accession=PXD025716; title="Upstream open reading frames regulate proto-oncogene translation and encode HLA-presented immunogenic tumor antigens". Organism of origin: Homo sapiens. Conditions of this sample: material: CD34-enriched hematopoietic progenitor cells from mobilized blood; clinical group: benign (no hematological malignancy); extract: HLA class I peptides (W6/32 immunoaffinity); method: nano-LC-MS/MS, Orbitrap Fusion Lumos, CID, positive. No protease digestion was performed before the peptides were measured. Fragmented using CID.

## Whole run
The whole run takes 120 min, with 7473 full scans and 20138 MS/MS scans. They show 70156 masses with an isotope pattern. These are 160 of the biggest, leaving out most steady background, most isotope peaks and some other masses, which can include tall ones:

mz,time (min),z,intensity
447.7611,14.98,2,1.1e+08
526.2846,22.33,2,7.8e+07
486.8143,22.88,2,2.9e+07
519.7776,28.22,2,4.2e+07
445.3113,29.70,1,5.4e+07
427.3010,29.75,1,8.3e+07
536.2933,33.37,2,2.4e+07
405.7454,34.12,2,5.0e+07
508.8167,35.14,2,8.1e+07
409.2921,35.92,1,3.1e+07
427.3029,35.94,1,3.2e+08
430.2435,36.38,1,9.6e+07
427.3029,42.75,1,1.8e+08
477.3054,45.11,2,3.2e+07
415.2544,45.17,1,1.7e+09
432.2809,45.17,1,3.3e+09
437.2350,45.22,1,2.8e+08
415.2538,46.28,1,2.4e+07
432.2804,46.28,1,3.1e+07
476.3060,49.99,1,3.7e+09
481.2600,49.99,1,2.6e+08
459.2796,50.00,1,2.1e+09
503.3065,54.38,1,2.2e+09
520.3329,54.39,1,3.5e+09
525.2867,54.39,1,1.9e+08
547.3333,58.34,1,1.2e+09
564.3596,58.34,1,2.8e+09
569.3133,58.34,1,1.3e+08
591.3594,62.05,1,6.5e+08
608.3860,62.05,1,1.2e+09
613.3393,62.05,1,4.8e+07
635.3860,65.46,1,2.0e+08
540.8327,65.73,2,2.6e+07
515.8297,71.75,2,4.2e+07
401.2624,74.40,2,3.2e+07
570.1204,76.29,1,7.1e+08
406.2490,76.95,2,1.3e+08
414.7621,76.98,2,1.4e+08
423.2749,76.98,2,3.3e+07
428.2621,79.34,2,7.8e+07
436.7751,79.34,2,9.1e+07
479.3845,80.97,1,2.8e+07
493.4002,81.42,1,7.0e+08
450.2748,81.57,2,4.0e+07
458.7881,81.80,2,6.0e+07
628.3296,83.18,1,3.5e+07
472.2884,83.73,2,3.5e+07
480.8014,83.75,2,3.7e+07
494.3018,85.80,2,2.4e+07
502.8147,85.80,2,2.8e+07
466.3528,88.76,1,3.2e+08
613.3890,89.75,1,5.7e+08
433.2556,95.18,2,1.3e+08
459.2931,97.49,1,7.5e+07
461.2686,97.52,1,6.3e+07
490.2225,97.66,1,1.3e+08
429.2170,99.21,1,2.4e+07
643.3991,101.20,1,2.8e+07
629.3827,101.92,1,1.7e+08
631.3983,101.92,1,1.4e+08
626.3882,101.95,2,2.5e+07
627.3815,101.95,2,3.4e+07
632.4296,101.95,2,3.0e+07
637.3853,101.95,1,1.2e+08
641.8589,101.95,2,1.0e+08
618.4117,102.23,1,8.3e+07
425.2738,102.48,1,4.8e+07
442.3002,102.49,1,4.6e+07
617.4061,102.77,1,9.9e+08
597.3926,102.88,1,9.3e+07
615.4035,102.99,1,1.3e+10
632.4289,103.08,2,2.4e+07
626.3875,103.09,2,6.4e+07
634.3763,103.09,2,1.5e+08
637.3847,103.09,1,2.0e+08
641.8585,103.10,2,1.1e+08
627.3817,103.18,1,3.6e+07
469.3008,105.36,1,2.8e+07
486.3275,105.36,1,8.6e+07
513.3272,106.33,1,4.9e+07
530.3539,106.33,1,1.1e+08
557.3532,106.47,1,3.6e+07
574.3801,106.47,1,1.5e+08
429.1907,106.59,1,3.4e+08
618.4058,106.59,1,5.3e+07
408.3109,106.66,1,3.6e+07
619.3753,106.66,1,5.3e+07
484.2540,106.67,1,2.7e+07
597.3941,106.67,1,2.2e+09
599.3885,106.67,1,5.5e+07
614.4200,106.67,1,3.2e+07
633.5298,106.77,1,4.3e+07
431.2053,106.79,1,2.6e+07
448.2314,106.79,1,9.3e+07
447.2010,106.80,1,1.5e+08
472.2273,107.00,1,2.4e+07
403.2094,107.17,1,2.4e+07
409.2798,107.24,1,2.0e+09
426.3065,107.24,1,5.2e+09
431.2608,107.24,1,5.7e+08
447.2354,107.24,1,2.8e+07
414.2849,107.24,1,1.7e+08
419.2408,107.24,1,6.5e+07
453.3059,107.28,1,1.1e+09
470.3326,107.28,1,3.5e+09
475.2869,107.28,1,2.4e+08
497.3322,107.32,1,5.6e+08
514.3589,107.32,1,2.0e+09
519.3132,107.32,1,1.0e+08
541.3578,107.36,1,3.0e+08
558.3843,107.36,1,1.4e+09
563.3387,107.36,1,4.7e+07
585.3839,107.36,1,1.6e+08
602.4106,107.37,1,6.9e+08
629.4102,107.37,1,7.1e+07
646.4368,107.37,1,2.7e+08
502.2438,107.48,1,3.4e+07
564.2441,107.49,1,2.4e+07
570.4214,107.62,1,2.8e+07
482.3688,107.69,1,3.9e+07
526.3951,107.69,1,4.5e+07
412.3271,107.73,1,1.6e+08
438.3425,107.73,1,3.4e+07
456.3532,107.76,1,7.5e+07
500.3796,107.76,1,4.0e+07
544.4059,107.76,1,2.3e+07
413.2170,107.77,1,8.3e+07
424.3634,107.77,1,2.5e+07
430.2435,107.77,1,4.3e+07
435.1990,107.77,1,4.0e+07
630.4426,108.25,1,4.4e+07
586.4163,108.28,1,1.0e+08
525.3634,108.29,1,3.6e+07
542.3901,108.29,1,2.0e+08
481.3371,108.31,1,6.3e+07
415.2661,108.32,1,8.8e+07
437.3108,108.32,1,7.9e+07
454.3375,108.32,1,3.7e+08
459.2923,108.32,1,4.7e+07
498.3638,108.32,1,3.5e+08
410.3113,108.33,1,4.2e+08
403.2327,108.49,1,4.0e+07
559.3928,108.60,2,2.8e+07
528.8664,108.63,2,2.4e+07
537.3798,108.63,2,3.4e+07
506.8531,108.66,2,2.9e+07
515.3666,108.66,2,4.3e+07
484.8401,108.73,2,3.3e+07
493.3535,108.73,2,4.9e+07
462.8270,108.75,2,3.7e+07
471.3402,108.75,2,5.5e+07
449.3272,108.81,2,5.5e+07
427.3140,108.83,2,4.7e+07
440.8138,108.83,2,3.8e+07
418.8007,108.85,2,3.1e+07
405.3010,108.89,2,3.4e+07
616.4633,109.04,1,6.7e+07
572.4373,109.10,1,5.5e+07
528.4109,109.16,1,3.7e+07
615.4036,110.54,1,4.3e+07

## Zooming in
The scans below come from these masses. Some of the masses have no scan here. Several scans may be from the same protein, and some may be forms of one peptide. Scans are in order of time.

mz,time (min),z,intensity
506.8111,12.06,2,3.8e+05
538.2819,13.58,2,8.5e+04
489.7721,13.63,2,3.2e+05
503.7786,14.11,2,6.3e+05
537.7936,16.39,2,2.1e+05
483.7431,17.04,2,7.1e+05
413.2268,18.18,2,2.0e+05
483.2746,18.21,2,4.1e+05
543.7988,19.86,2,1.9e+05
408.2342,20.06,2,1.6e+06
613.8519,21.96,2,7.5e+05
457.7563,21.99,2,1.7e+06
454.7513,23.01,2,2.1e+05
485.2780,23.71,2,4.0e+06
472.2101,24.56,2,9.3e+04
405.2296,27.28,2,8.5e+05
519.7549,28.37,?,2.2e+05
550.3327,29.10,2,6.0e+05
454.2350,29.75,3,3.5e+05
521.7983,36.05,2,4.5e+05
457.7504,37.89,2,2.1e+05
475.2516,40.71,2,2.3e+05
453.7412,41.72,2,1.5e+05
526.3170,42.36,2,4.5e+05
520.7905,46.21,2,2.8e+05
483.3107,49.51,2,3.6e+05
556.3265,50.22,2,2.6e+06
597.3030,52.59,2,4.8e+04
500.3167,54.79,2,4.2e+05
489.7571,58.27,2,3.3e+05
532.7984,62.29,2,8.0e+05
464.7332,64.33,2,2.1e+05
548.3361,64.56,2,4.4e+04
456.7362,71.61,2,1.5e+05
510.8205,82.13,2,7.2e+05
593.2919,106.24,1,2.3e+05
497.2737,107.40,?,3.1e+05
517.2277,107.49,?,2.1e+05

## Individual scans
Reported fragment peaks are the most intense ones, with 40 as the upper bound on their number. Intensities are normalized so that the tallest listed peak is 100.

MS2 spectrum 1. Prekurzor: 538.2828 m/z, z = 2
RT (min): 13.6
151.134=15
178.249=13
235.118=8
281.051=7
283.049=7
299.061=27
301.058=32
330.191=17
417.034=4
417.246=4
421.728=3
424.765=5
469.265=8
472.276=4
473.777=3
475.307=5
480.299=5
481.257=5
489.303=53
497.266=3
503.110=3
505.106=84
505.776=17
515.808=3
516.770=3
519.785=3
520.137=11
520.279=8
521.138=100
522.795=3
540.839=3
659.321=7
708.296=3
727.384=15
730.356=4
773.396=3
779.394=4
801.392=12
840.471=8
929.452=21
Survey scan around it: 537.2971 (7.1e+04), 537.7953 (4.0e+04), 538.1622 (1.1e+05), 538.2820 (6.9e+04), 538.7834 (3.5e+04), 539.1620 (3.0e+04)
What each peak is:
417.246	y4
659.321	b5
730.356	b6 +A
801.392	b7 +A
929.452	b8 +Q
773.396	a7
ID: MLREEAAQK
Confidence: probable, 85%
Lower-ranked matches: other [outside chance, 15%]
From: Zinc finger protein 611 (ZNF611, Q8N823) (or a close relative)

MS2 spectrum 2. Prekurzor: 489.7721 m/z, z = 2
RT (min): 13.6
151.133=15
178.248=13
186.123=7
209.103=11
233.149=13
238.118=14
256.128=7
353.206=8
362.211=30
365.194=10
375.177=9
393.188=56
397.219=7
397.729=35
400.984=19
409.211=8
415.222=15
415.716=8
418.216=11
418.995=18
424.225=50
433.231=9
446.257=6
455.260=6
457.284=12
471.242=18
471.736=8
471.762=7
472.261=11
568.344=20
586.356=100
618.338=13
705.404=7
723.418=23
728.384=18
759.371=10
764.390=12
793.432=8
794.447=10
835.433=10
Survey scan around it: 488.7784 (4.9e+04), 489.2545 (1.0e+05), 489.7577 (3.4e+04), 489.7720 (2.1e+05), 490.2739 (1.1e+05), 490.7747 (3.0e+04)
What each peak is:
233.149	y2 +TL
586.356	y5 +PKQ
723.418	y6 +H
362.211	y6^2+
794.447	y7 +A
397.729	y7^2+
446.257	y8^2+ +P
256.128	b3 +SPA
393.188	b4 +H
618.338	b6 +PK
424.225	b8^2+ +QT
568.344	y5-H2O
705.404	y6-H2O
353.206	y6-H2O^2+
238.118	b3-H2O
375.177	b4-H2O
728.384	b7-H2O
415.222	b8-H2O^2+
415.716	b8-NH3^2+
365.194	a4
209.103	internal AH
455.260	internal PKQT
ID: SPAHPKQTL
Confidence: secure, 99%
From: Bromodomain adjacent to zinc finger domain protein 2B (BAZ2B, Q9UIF8)

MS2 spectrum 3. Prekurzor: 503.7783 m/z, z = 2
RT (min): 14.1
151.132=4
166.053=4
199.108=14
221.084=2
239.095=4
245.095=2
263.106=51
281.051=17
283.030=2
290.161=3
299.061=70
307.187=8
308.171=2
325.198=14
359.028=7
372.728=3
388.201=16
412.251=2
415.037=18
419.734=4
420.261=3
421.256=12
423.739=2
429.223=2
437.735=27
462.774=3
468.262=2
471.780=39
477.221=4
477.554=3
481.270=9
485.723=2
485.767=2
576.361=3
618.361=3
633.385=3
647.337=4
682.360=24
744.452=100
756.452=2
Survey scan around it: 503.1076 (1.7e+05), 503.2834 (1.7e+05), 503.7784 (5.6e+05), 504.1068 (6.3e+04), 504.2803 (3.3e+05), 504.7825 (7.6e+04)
What each peak is:
166.053	y1 +M(ox)
263.106	y2 +P
682.360	y6
419.734	y7^2+ +R
468.262	y8^2+ +P
325.198	b3 +APR
744.452	b7
372.728	b7^2+
421.256	b8^2+ +P
199.108	y2-CH4SO
245.095	y2-H2O
618.361	y6-CH4SO
307.187	b3-H2O
308.171	b3-NH3
412.251	b8-H2O^2+
471.780	precursor-CH4SO^2+
420.261	internal PPPK
ID: APRPPPKPM(ox)
Confidence: secure, 99%
From: Small ribosomal subunit protein eS26 (RPS26, P62854) (or a close relative)

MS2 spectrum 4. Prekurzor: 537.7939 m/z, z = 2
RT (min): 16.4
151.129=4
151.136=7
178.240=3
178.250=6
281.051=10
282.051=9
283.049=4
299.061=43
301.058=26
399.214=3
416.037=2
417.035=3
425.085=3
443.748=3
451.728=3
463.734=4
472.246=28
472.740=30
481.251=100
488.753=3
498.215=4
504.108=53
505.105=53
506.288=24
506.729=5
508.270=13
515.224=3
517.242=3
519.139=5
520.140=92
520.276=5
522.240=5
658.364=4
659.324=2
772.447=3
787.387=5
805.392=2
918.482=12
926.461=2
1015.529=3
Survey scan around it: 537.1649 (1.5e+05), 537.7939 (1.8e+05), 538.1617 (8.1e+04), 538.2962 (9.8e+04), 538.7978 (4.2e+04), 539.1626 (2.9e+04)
What each peak is:
658.364	y6
918.482	y8 +PY
659.324	b5
787.387	b7 +GA
472.246	b8^2+ +R
399.214	b3-H2O
926.461	b8-NH3
463.734	b8-NH3^2+
ID: RPYNQGARL
Confidence: probable, 90%
From: Methylthioribose-1-phosphate isomerase (MRI1, Q9BV20)

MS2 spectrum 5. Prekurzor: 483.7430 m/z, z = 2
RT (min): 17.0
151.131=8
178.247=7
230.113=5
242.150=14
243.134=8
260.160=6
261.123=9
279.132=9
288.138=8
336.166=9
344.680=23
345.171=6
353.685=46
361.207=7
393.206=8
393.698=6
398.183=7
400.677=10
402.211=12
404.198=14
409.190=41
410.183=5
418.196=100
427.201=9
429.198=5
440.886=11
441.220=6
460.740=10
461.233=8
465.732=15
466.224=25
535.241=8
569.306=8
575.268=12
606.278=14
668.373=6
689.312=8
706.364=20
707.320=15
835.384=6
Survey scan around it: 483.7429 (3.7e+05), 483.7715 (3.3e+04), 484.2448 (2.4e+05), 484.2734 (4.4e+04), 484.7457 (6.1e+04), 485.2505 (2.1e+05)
What each peak is:
260.160	y2 +QL
361.207	y3 +T
569.306	y5 +HA
706.364	y6 +H
353.685	y6^2+
402.211	y7^2+ +P
261.123	b2 +YP
398.183	b3 +H
535.241	b4 +H
606.278	b5 +A
707.320	b6 +T
835.384	b7 +Q
418.196	b7^2+
242.150	y2-H2O
243.134	y2-NH3
344.680	y6-H2O^2+
345.171	y6-NH3^2+
393.206	y7-H2O^2+
393.698	y7-NH3^2+
689.312	b6-H2O
409.190	b7-H2O^2+
230.113	internal TQ
ID: YPHHATQL
Confidence: secure, 99%
From: Ataxin-2-like protein (ATXN2L, Q8WWM7)

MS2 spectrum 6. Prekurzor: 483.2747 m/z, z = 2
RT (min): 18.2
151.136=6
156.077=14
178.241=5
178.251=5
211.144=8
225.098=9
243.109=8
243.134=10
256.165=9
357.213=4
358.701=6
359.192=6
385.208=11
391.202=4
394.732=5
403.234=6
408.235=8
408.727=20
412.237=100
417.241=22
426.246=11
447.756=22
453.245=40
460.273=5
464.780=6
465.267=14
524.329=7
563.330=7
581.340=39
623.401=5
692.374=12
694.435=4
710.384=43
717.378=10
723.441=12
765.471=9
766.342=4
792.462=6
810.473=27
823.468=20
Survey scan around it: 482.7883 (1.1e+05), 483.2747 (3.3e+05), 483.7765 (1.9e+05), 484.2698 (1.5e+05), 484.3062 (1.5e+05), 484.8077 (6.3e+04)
What each peak is:
156.077	y1 +H
243.109	y2 +S
453.245	y4 +PL
581.340	y5 +K
710.384	y6 +E
823.468	y7 +L
412.237	y7^2+
447.756	y8^2+ +A
256.165	b3 +AAL
385.208	b4 +E
723.441	b7 +KPL
810.473	b8 +S
225.098	y2-H2O
563.330	y5-H2O
692.374	y6-H2O
403.234	y7-H2O^2+
792.462	b8-H2O
357.213	a4
211.144	internal PL
243.134	internal LE
ID: AALEKPLSH
Confidence: secure, 99%
From: Zinc finger MIZ domain-containing protein 1 (ZMIZ1, Q9ULJ6)

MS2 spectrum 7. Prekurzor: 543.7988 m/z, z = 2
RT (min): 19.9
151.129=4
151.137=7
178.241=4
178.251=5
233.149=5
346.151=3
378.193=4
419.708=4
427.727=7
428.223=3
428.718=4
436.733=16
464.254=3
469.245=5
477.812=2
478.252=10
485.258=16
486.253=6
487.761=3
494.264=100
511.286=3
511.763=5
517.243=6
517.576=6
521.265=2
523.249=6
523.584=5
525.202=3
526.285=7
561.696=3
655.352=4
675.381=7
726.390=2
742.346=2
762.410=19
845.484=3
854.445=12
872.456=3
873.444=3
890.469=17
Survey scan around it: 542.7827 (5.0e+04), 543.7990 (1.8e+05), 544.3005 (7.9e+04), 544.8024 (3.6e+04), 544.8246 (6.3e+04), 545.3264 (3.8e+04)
What each peak is:
233.149	y2 +TL
675.381	y6
762.410	y7 +S
890.469	y8 +Q
494.264	y9^2+ +P
655.352	b6
726.390	b7 +A
854.445	b8 +Q
427.727	b8^2+
478.252	b9^2+ +T
872.456	y8-H2O
873.444	y8-NH3
436.733	y8-H2O^2+
485.258	y9-H2O^2+
469.245	b9-H2O^2+
ID: VPQSSRAQTL
Confidence: secure, 99%
From: MHC class I polypeptide-related sequence B (MICB, Q29980)

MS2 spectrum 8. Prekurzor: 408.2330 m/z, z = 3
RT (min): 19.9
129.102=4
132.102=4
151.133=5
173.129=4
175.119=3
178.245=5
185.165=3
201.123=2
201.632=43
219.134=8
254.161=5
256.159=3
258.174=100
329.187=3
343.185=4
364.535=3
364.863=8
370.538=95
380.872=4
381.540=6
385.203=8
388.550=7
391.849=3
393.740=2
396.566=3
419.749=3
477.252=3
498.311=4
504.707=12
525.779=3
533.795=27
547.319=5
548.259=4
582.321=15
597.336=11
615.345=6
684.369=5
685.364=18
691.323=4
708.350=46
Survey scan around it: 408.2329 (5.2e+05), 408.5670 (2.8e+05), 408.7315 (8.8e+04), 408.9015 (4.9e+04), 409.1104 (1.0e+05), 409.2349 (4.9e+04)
What each peak is:
132.102	y1 +L
258.174	y4^2+ +ARR
419.749	y7^2+ +PPE
533.795	y9^2+ +PM
254.161	b2 +RP
385.203	b3 +M
708.350	b6 +PPE
498.311	y4-NH3
691.323	b6-NH3
ID: RPMPPEARRL
Confidence: secure, 99%
From: BCL-6 corepressor (BCOR, Q6W2J9)

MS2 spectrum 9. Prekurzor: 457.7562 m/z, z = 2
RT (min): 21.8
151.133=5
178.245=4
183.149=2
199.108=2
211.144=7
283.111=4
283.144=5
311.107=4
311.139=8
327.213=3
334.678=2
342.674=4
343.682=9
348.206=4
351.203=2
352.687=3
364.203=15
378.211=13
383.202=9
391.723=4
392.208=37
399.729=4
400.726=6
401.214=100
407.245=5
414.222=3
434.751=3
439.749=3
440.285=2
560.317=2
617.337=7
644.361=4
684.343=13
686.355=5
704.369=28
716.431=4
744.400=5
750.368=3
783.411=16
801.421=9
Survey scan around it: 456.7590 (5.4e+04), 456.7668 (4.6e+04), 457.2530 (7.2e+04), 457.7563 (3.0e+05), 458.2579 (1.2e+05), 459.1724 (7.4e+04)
What each peak is:
744.400	y7
327.213	b3 +AVR
684.343	b7
342.674	b7^2+
783.411	b8 +V
392.208	b8^2+
383.202	b8-H2O^2+
ID: AVRQGGDVL
Confidence: secure, 98%
From: Flap endonuclease 1 (FEN1, P39748)

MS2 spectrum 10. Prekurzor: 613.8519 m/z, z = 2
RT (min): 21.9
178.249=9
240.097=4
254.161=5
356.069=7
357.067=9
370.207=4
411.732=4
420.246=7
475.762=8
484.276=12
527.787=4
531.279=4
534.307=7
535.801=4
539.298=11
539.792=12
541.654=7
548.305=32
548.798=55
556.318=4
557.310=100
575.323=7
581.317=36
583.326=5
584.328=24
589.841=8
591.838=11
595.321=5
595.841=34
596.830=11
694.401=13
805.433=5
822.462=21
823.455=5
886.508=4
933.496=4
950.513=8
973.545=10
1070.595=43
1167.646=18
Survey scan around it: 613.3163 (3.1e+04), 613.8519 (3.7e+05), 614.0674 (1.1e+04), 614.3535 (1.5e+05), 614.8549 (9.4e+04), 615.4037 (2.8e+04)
What each peak is:
886.508	y8
973.545	y9 +S
1070.595	y10 +P
535.801	y10^2+
254.161	b2 +RP
539.298	b5 +STP
ID: RPSTPDLSKAR-(amid)
Confidence: outside chance, 35%
Lower-ranked matches: other [favoured, 65%]
From: WD repeat-containing protein 7 (WDR7, Q9Y4E6), if the peptide is right

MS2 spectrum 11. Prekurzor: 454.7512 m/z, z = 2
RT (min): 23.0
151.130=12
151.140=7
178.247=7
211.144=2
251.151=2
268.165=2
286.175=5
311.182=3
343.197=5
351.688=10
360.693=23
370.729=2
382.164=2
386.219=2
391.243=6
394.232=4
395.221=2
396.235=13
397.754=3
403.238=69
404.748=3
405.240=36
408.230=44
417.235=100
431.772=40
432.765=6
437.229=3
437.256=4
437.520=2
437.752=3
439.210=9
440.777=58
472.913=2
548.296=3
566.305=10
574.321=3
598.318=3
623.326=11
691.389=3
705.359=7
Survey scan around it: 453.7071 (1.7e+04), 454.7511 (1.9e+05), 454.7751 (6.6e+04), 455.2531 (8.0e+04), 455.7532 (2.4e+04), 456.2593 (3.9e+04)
What each peak is:
286.175	y3 +PIG
343.197	y4 +G
598.318	y7 +GPT
311.182	b3 +GPR
566.305	b6 +GPT
623.326	b7 +G
360.693	b8^2+ +P
417.235	b9^2+ +I
268.165	y3-H2O
548.296	b6-H2O
351.688	b8-H2O^2+
408.230	b9-H2O^2+
211.144	internal PI
ID: GPRGPTGPIG
Confidence: secure, 98%
From: Collagen alpha-1(III) chain (COL3A1, P02461)

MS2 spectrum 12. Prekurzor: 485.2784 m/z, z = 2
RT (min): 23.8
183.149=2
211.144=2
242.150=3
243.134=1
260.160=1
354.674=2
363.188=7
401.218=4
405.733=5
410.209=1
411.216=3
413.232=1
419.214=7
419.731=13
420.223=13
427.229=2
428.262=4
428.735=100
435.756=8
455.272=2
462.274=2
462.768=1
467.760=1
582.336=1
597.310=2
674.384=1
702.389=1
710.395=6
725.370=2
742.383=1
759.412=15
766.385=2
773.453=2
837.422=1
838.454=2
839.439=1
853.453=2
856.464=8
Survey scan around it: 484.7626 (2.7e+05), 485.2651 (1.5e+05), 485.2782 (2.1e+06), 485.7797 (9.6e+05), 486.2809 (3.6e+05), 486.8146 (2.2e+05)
What each peak is:
260.160	y2 +QL
702.389	y6
759.412	y7 +G
856.464	y8 +P
428.735	y8^2+
211.144	b2 +IP
582.336	b6
710.395	b7 +Q
838.454	b8 +Q
419.731	b8^2+
242.150	y2-H2O
243.134	y2-NH3
742.383	y7-NH3
839.439	y8-NH3
420.223	y8-NH3^2+
411.216	b8-NH3^2+
183.149	a2
597.310	internal PGSRAQ
ID: IPGSRAQQL
Confidence: secure, 99%
From: Inositol-3-phosphate synthase 1 (ISYNA1, Q9NPH2)

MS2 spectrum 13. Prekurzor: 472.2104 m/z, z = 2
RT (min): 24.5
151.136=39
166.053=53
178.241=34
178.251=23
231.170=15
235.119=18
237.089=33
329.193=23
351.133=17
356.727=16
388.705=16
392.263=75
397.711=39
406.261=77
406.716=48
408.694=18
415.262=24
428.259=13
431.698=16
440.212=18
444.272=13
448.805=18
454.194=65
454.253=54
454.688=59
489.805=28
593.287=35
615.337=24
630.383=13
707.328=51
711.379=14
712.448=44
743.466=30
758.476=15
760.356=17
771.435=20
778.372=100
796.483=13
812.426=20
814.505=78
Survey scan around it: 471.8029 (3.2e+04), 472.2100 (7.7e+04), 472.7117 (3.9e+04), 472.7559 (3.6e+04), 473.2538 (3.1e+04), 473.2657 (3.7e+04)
What each peak is:
166.053	y1 +M(ox)
237.089	y2 +A
351.133	y3 +N
235.119	b2 +HP
593.287	b6
707.328	b7 +N
778.372	b8 +A
760.356	b8-H2O
440.212	precursor-CH4SO^2+
ID: HPMGGLNAM(ox)
Confidence: secure, 99%
From: CUGBP Elav-like family member 1 (CELF1, Q92879)

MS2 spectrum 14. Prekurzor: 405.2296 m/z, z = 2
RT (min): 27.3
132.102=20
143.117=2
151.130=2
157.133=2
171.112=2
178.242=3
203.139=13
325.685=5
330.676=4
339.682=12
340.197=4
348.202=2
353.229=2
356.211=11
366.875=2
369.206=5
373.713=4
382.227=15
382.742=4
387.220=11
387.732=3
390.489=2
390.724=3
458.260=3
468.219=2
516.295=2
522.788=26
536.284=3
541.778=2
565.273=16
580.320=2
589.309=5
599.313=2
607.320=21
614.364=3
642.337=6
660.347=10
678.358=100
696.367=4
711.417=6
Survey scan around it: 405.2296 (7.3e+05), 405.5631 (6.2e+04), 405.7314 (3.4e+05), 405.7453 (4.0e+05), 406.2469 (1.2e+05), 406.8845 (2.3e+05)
What each peak is:
132.102	y1 +L
203.139	y2 +A
599.313	y6
696.367	y7 +P
348.202	b3 +LPH
536.284	b5 +ST
607.320	b6 +A
678.358	b7 +A
339.682	b7^2+
589.309	b6-H2O
660.347	b7-H2O
330.676	b7-H2O^2+
565.273	internal PHSTAA
ID: LPHSTAAL
Confidence: secure, 99%
From: Peroxisomal leader peptide-processing protease (TYSND1, Q2T9J0)

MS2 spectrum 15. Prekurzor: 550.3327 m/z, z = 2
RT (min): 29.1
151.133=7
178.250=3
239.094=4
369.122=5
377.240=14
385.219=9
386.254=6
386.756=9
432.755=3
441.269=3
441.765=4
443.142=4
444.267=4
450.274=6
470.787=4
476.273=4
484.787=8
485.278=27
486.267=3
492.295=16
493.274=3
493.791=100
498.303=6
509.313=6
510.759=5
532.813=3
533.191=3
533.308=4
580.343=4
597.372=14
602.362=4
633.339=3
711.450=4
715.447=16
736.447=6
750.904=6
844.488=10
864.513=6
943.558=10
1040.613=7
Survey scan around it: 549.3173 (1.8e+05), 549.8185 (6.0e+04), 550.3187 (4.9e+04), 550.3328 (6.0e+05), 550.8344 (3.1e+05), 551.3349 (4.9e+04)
What each peak is:
602.362	y5
715.447	y6 +I
844.488	y7 +E
943.558	y8 +V
385.219	b3 +RVE
498.303	b4 +I
597.372	b5 +V
377.240	b6^2+ +R
441.269	b7^2+ +Q
484.787	b8^2+ +S
485.278	y4-H2O
486.267	y4-NH3
580.343	b5-NH3
736.447	b6-NH3
864.513	b7-NH3
432.755	b7-NH3^2+
476.273	b8-NH3^2+
ID: RVEIVRQSL
Confidence: secure, 99%
From: Trafficking protein particle complex subunit 11 (TRAPPC11, Q7Z392)

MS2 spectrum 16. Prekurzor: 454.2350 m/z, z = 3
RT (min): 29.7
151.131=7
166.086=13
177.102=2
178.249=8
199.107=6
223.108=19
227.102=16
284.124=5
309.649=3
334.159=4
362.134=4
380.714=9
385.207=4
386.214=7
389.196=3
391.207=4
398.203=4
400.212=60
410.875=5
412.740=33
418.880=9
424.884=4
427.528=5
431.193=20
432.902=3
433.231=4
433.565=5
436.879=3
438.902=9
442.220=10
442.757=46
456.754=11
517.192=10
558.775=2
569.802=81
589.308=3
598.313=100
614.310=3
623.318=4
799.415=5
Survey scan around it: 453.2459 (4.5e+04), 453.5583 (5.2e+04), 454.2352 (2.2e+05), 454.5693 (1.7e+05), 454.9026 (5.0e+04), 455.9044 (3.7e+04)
What each peak is:
166.086	y1 +F
223.108	y2 +G
799.415	b7
400.212	b7^2+
456.754	b8^2+ +I
569.802	b10^2+ +PE
598.313	b11^2+ +G
431.193	y4-H2O
391.207	b7-H2O^2+
589.308	b11-H2O^2+
199.107	internal PE-CO
227.102	internal PE
284.124	internal PEG
ID: RPRSSSQIPEGF
Confidence: probable, 90%
From: WD repeat-containing protein 7 (WDR7, Q9Y4E6)

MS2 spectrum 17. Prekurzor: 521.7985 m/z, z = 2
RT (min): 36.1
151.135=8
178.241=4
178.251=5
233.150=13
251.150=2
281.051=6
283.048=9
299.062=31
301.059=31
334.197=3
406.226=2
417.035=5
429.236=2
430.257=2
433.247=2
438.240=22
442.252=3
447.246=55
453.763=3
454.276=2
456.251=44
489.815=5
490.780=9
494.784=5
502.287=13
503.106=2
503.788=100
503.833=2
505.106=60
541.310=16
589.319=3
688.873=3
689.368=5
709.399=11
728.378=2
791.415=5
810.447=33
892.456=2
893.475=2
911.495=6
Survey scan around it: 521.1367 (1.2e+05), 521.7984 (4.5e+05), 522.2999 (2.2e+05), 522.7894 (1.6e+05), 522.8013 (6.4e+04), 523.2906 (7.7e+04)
What each peak is:
233.150	y2 +TL
334.197	y3 +T
502.287	y5 +PA
589.319	y6 +S
454.276	b4
541.310	b5 +S
709.399	b7 +PA
810.447	b8 +T
911.495	b9 +T
456.251	b9^2+
447.246	b9-H2O^2+
ID: SPRISPATTL
Confidence: secure, 99%
From: AT-rich interactive domain-containing protein 3B (ARID3B, Q8IVW6)

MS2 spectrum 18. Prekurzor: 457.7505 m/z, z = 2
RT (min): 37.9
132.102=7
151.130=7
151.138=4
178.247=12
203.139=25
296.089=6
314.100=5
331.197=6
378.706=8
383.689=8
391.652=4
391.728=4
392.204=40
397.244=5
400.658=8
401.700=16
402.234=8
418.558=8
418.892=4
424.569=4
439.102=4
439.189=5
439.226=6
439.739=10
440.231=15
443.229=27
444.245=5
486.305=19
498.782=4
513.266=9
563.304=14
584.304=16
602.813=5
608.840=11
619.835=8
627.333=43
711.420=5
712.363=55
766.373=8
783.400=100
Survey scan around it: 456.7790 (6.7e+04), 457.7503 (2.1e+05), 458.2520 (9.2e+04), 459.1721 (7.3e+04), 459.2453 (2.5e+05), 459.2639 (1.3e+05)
What each peak is:
132.102	y1 +L
203.139	y2 +A
331.197	y3 +Q
402.234	y4 +A
513.266	b5
584.304	b6 +A
712.363	b7 +Q
783.400	b8 +A
766.373	b8-NH3
ID: LPNSTAQAL
Confidence: probable, 95%
From: ATP-binding cassette sub-family A member 2 (ABCA2, Q9BZC7)

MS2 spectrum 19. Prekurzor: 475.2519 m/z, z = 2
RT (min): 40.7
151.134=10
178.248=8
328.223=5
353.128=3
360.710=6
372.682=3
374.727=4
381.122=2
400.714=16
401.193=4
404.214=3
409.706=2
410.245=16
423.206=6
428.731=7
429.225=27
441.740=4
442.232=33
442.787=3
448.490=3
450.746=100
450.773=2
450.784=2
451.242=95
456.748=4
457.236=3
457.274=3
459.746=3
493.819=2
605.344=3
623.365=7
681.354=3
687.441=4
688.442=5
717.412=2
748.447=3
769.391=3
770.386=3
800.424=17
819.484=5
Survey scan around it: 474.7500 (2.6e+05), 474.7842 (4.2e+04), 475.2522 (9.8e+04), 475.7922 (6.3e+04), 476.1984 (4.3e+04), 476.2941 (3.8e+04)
What each peak is:
451.242	y4
769.391	b8
ID: SPSRARGGY-(amid)
Confidence: favoured, 75%
Lower-ranked matches: other [outside chance, 25%]
From: Transmembrane protein 121B (TMEM121B, Q9BXQ6), if the peptide is right

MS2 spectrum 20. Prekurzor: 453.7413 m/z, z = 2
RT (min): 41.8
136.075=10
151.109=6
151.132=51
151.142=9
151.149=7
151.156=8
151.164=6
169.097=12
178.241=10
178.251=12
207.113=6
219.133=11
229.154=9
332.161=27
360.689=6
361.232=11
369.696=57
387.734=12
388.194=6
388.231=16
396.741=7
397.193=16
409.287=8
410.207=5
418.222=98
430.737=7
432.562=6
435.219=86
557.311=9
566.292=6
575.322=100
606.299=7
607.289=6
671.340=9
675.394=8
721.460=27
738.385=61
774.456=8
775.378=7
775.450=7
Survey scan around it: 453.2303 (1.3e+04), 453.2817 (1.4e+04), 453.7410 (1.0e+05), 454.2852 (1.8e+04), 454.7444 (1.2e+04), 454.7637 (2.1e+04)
What each peak is:
219.133	y2 +SL
575.322	y5 +PKM
738.385	y6 +Y
369.696	y6^2+
418.222	y7^2+ +P
169.097	b2 +AP
332.161	b3 +Y
557.311	b5 +PK
775.378	b7 +MS
388.194	b7^2+
360.689	y6-H2O^2+
136.075	Y immonium
ID: APYPKMSL
Confidence: secure, 99%
From: Megakaryocyte-associated tyrosine-protein kinase (MATK, P42679)

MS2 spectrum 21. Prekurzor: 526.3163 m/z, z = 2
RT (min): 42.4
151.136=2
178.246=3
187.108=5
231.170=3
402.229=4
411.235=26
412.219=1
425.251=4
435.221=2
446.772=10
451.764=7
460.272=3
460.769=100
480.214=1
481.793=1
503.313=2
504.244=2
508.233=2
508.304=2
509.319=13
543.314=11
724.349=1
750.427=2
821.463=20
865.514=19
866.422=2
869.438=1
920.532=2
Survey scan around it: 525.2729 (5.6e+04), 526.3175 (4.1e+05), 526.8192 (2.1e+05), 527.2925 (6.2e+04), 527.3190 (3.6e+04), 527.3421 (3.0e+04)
What each peak is:
231.170	y2 +VL
543.314	y6
509.319	b5
750.427	b8 +PGS
821.463	b9 +A
411.235	b9^2+
920.532	b10 +V
460.769	b10^2+
481.793	y10-H2O^2+
402.229	b9-H2O^2+
451.764	b10-H2O^2+
412.219	internal PGSAV
ID: APRALPGSAVL
Confidence: probable, 90%
From: RELT-like protein 1 (RELL1, Q8IUW5)

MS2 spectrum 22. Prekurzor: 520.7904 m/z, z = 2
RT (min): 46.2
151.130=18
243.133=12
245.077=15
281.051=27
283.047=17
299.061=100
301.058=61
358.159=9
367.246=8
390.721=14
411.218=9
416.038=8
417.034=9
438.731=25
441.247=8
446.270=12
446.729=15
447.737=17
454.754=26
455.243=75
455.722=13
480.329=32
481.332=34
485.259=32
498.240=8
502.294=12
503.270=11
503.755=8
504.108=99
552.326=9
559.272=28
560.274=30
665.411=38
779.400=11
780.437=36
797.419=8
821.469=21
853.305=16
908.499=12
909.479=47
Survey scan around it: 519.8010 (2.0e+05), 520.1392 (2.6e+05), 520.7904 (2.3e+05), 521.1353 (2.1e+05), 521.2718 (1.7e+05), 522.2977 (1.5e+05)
What each peak is:
367.246	b3 +RPI
552.326	b5 +NA
665.411	b6 +L
780.437	b7 +D
390.721	b7^2+
909.479	b8 +E
455.243	b8^2+
243.133	y2-H2O
358.159	y3-H2O
446.729	b8-NH3^2+
ID: RPINALDEL
Confidence: favoured, 80%
Lower-ranked matches: RPLNALDEL [outside chance, 20%]
Leucine and isoleucine cannot be told apart here.
From: Phosphatidylinositol 3,4,5-trisphosphate-dependent Rac exchanger 1 protein (PREX1, Q8TCU6) (or a close relative)

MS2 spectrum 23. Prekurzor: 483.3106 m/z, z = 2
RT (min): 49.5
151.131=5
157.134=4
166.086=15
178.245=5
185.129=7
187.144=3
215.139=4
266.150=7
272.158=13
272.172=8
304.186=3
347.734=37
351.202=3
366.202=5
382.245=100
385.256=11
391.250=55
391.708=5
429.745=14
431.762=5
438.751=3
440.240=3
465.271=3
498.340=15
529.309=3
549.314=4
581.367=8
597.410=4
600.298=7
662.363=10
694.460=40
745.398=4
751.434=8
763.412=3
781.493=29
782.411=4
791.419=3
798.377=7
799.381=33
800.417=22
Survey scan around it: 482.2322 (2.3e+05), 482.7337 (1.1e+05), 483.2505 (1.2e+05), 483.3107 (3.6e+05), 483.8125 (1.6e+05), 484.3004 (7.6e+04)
What each peak is:
272.172	y2 +PR
385.256	y3 +L
498.340	y4 +L
581.367	b6
ID: TPVVALLPR
Confidence: uncertain, 50%
Lower-ranked matches: other [uncertain, 50%]
From: Phospholipid-transporting ATPase VB (ATP10B, O94823), if the peptide is right
Likely also present: SPQSTVTVF, 2+, precursor 483.25. Ions: y1 166.086, y3 366.202, y4 465.271, b6 600.298, b8 800.417

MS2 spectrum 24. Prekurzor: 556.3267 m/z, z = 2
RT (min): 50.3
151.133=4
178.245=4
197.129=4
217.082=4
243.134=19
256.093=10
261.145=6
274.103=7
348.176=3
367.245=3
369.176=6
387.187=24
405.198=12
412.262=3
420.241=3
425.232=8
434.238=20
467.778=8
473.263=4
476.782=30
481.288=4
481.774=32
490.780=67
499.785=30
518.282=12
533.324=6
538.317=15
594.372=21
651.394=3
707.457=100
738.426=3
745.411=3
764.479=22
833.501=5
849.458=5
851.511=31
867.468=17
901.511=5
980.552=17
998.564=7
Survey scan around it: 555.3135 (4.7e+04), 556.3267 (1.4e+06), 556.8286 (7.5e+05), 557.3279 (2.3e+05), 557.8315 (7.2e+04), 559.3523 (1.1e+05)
What each peak is:
261.145	y2 +EL
348.176	y3 +S
405.198	y4 +G
518.282	y5 +I
745.411	y7 +NL
901.511	y8 +R
998.564	y9 +P
499.785	y9^2+
367.245	b3 +IPR
481.288	b4 +N
594.372	b5 +L
707.457	b6 +I
764.479	b7 +G
851.511	b8 +S
980.552	b9 +E
490.780	b9^2+
243.134	y2-H2O
387.187	y4-H2O
833.501	b8-H2O
481.774	b9-H2O^2+
217.082	internal SE
256.093	internal GSE-H2O
274.103	internal GSE
651.394	internal PRNLIG
ID: IPRNLIGSEL
Confidence: secure, 99%
From: Protein NYNRIN (NYNRIN, Q9P2P1)

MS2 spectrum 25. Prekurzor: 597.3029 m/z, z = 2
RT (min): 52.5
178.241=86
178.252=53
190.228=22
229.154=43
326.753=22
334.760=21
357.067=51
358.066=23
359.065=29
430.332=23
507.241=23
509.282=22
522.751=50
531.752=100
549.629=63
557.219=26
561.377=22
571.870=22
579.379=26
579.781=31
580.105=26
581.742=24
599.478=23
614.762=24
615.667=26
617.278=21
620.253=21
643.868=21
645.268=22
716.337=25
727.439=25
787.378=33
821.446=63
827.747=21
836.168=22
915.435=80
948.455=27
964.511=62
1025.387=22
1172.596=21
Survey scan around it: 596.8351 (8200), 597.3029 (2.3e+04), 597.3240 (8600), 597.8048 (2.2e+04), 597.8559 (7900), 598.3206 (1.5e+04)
What each peak is:
617.278	b5
716.337	b6 +V
787.378	b7 +A
915.435	b8 +Q
531.752	b9^2+ +F
522.751	b9-H2O^2+
ID: SPREM(ox)VAQFL
Confidence: secure, 99%
From: Transforming growth factor beta activator LRRC33 (NRROS, Q86YC3)

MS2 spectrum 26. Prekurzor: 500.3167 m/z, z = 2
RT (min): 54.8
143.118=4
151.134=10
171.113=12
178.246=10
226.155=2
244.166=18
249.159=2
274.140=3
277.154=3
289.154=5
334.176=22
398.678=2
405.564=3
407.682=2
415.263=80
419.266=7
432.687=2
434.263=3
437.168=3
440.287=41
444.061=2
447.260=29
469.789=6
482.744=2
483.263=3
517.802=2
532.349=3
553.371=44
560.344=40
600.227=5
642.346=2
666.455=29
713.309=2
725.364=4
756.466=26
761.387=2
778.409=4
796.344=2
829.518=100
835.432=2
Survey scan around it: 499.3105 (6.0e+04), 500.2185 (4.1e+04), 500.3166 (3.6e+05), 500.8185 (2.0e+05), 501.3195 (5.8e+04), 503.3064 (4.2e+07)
What each peak is:
244.166	y2 +PK
440.287	y4 +PV
553.371	y5 +L
666.455	y6 +L
829.518	y7 +Y
415.263	y7^2+
171.113	b2 +AV
334.176	b3 +Y
447.260	b4 +L
560.344	b5 +L
756.466	b7 +PV
226.155	y2-H2O
143.118	a2
419.266	a4
532.349	a5
249.159	internal YL-CO
277.154	internal YL
ID: AVYLLPVPK
Confidence: secure, 99%
From: Probable helicase with zinc finger domain (HELZ, P42694)

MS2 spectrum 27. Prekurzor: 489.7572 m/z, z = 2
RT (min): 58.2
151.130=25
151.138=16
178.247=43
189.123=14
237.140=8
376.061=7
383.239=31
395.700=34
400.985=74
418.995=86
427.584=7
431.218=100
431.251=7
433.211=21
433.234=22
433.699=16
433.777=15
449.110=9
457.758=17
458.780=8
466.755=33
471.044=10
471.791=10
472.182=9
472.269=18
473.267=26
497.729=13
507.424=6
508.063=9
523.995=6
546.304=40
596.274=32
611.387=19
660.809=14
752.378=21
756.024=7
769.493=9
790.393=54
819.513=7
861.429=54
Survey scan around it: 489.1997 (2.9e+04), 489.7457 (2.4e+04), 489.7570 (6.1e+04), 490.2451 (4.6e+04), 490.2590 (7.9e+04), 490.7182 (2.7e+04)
What each peak is:
189.123	y2 +AV
433.211	y4 +PM(ox)
596.274	y5 +Y
752.378	y6 +R
433.234	y7^2+ +L
383.239	b3 +(ac)-ALR
546.304	b4 +Y
790.393	b6 +PM(ox)
395.700	b6^2+
861.429	b7 +A
431.218	b7^2+
457.758	precursor-CH4SO^2+
ID: (ac)-ALRYPM(ox)AV
Confidence: secure, 99%
From: Large ribosomal subunit protein eL36 (RPL36, Q9Y3U8)

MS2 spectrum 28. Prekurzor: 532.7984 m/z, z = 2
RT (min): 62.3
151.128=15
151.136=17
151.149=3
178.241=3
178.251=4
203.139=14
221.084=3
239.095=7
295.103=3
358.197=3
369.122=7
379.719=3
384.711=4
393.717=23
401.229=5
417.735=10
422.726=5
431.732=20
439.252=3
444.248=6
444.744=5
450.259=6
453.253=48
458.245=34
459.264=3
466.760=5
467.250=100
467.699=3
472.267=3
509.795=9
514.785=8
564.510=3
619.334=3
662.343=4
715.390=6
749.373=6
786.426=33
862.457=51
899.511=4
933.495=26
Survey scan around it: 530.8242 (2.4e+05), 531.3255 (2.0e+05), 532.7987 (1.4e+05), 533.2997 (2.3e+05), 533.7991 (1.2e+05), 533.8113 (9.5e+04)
What each peak is:
203.139	y2 +AL
459.264	y9^2+
401.229	b3 +FPR
662.343	b6 +FGG
749.373	b7 +S
862.457	b8 +L
431.732	b8^2+
933.495	b9 +A
467.250	b9^2+
899.511	y9-H2O
450.259	y9-H2O^2+
422.726	b8-H2O^2+
458.245	b9-H2O^2+
ID: FPRFGGSLAL
Confidence: secure, 99%
From: Transforming growth factor beta activator LRRC33 (NRROS, Q86YC3)

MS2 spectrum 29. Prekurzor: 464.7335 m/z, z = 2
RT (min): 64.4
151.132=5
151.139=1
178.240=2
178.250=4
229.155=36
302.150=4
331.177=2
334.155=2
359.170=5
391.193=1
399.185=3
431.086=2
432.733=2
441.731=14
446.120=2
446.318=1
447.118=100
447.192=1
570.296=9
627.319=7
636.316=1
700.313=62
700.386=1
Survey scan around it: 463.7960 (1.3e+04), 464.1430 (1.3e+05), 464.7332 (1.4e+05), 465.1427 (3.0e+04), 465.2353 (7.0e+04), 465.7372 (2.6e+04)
What each peak is:
229.155	y2 +PL
570.296	y5 +PPM(ox)
627.319	y6 +G
302.150	b3 +GPF
359.170	b4 +G
700.313	b7 +PPM(ox)
636.316	b7-CH4SO
331.177	a4
432.733	precursor-CH4SO^2+
ID: GPFGPPM(ox)PL
Confidence: probable, 90%
From: Phosphatidylinositol 3,4,5-trisphosphate 5-phosphatase 1 (INPP5D, Q92835)

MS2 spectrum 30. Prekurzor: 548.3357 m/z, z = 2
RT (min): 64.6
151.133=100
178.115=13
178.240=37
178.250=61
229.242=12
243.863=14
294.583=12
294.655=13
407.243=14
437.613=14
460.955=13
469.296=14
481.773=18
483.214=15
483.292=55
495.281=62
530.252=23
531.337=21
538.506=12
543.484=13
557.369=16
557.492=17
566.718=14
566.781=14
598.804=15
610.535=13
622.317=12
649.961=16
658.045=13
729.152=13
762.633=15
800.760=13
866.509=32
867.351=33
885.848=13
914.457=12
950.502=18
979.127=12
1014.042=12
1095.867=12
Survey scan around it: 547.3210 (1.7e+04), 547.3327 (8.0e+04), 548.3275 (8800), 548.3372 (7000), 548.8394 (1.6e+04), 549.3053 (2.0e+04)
What each peak is: -
ID: no confident match

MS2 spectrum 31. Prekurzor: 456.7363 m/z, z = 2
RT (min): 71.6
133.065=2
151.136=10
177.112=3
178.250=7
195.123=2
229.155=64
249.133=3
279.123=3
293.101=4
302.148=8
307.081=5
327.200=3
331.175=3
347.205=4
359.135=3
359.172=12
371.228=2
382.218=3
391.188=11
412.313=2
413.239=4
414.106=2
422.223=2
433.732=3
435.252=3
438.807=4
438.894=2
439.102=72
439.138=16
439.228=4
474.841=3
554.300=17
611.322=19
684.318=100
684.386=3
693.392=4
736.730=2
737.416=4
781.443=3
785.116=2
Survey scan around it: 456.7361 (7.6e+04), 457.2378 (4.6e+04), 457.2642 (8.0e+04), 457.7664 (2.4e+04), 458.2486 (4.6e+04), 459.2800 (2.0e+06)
Compared with scan 29, this peptide measures about 15.99 Da lighter. The peaks in common include scan 29's b3, b4 and y2. Shifted by that mass: scan 29's b7 to 684.318, y5 to 554.300, y6 to 611.322.
What each peak is:
229.155	y2 +PL
554.300	y5 +PPM
611.322	y6 +G
302.148	b3 +GPF
359.172	b4 +G
684.318	b7 +PPM
331.175	a4
ID: GPFGPPMPL
Confidence: probable, 90%
From: Phosphatidylinositol 3,4,5-trisphosphate 5-phosphatase 1 (INPP5D, Q92835)

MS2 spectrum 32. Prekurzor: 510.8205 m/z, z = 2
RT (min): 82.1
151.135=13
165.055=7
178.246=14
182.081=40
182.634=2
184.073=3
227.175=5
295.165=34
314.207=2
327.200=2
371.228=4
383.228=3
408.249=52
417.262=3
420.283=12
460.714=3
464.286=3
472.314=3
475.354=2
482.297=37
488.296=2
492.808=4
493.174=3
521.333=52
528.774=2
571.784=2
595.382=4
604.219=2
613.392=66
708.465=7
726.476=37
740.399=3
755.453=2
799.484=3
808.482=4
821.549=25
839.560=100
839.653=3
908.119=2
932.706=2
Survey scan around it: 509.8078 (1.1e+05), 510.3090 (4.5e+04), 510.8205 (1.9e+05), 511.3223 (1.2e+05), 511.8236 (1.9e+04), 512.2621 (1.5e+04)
What each peak is:
182.081	y1 +Y
295.165	y2 +L
408.249	y3 +L
521.333	y4 +L
808.482	y7 +TSV
314.207	b3 +IVT
613.392	b6 +SVL
726.476	b7 +L
839.560	b8 +L
383.228	b4-H2O
482.297	b5-H2O
595.382	b6-H2O
708.465	b7-H2O
821.549	b8-H2O
227.175	internal LL
ID: IVTSVLLLY
Confidence: secure, 99%
From: TBC1 domain family member 9B (TBC1D9B, Q66K14) (or a close relative)

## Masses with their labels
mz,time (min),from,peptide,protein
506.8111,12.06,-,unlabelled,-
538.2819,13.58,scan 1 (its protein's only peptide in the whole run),MLREEAAQK,ZNF611 (or a close relative) (rests on one peptide)
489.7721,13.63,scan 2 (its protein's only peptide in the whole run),SPAHPKQTL,BAZ2B (rests on one peptide)
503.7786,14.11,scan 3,APRPPPKPM(ox),RPS26 (or a close relative)
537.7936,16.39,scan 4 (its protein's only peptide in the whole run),RPYNQGARL,MRI1 (rests on one peptide)
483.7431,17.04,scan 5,YPHHATQL,ATXN2L
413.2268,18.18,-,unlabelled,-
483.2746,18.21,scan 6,AALEKPLSH,ZMIZ1
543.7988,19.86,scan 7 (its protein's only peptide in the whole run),VPQSSRAQTL,MICB (rests on one peptide)
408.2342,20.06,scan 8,RPMPPEARRL,BCOR
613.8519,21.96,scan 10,RPSTPDLSKAR-(amid) (only a guess),"WDR7, if the peptide is right"
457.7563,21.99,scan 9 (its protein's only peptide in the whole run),AVRQGGDVL,FEN1 (rests on one peptide)
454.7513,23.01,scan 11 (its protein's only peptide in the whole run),GPRGPTGPIG,COL3A1 (rests on one peptide)
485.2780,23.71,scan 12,IPGSRAQQL,ISYNA1
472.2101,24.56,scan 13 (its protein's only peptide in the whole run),HPMGGLNAM(ox),CELF1 (rests on one peptide)
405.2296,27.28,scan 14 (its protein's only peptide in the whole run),LPHSTAAL,TYSND1 (rests on one peptide)
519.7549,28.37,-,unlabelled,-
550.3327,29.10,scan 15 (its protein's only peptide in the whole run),RVEIVRQSL,TRAPPC11 (rests on one peptide)
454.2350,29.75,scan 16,RPRSSSQIPEGF,WDR7
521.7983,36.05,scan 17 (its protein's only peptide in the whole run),SPRISPATTL,ARID3B (rests on one peptide)
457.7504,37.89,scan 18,LPNSTAQAL,ABCA2
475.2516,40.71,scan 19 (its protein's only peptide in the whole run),SPSRARGGY-(amid) (uncertain),"TMEM121B, if the peptide is right (rests on one peptide)"
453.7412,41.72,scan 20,APYPKMSL,MATK
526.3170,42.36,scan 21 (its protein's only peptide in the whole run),APRALPGSAVL,RELL1 (rests on one peptide)
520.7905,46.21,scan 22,RPINALDEL (I or L uncertain),PREX1 (or a close relative)
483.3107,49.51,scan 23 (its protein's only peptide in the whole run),TPVVALLPR (uncertain),"ATP10B, if the peptide is right (rests on one peptide)"
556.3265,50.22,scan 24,IPRNLIGSEL,NYNRIN
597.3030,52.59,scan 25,SPREM(ox)VAQFL,NRROS
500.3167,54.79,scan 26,AVYLLPVPK,HELZ
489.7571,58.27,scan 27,(ac)-ALRYPM(ox)AV,RPL36
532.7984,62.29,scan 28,FPRFGGSLAL,NRROS
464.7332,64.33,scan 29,GPFGPPM(ox)PL,INPP5D
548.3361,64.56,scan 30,unlabelled,-
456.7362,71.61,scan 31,GPFGPPMPL,INPP5D
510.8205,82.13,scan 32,IVTSVLLLY,TBC1D9B (or a close relative)
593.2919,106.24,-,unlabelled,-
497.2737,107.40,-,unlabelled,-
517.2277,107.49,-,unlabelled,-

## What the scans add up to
- Scans 25 and 28: 2 peptides of Transforming growth factor beta activator LRRC33 (NRROS, Q86YC3). These scans cover residues 295-304 and 551-560 of its 692 residues.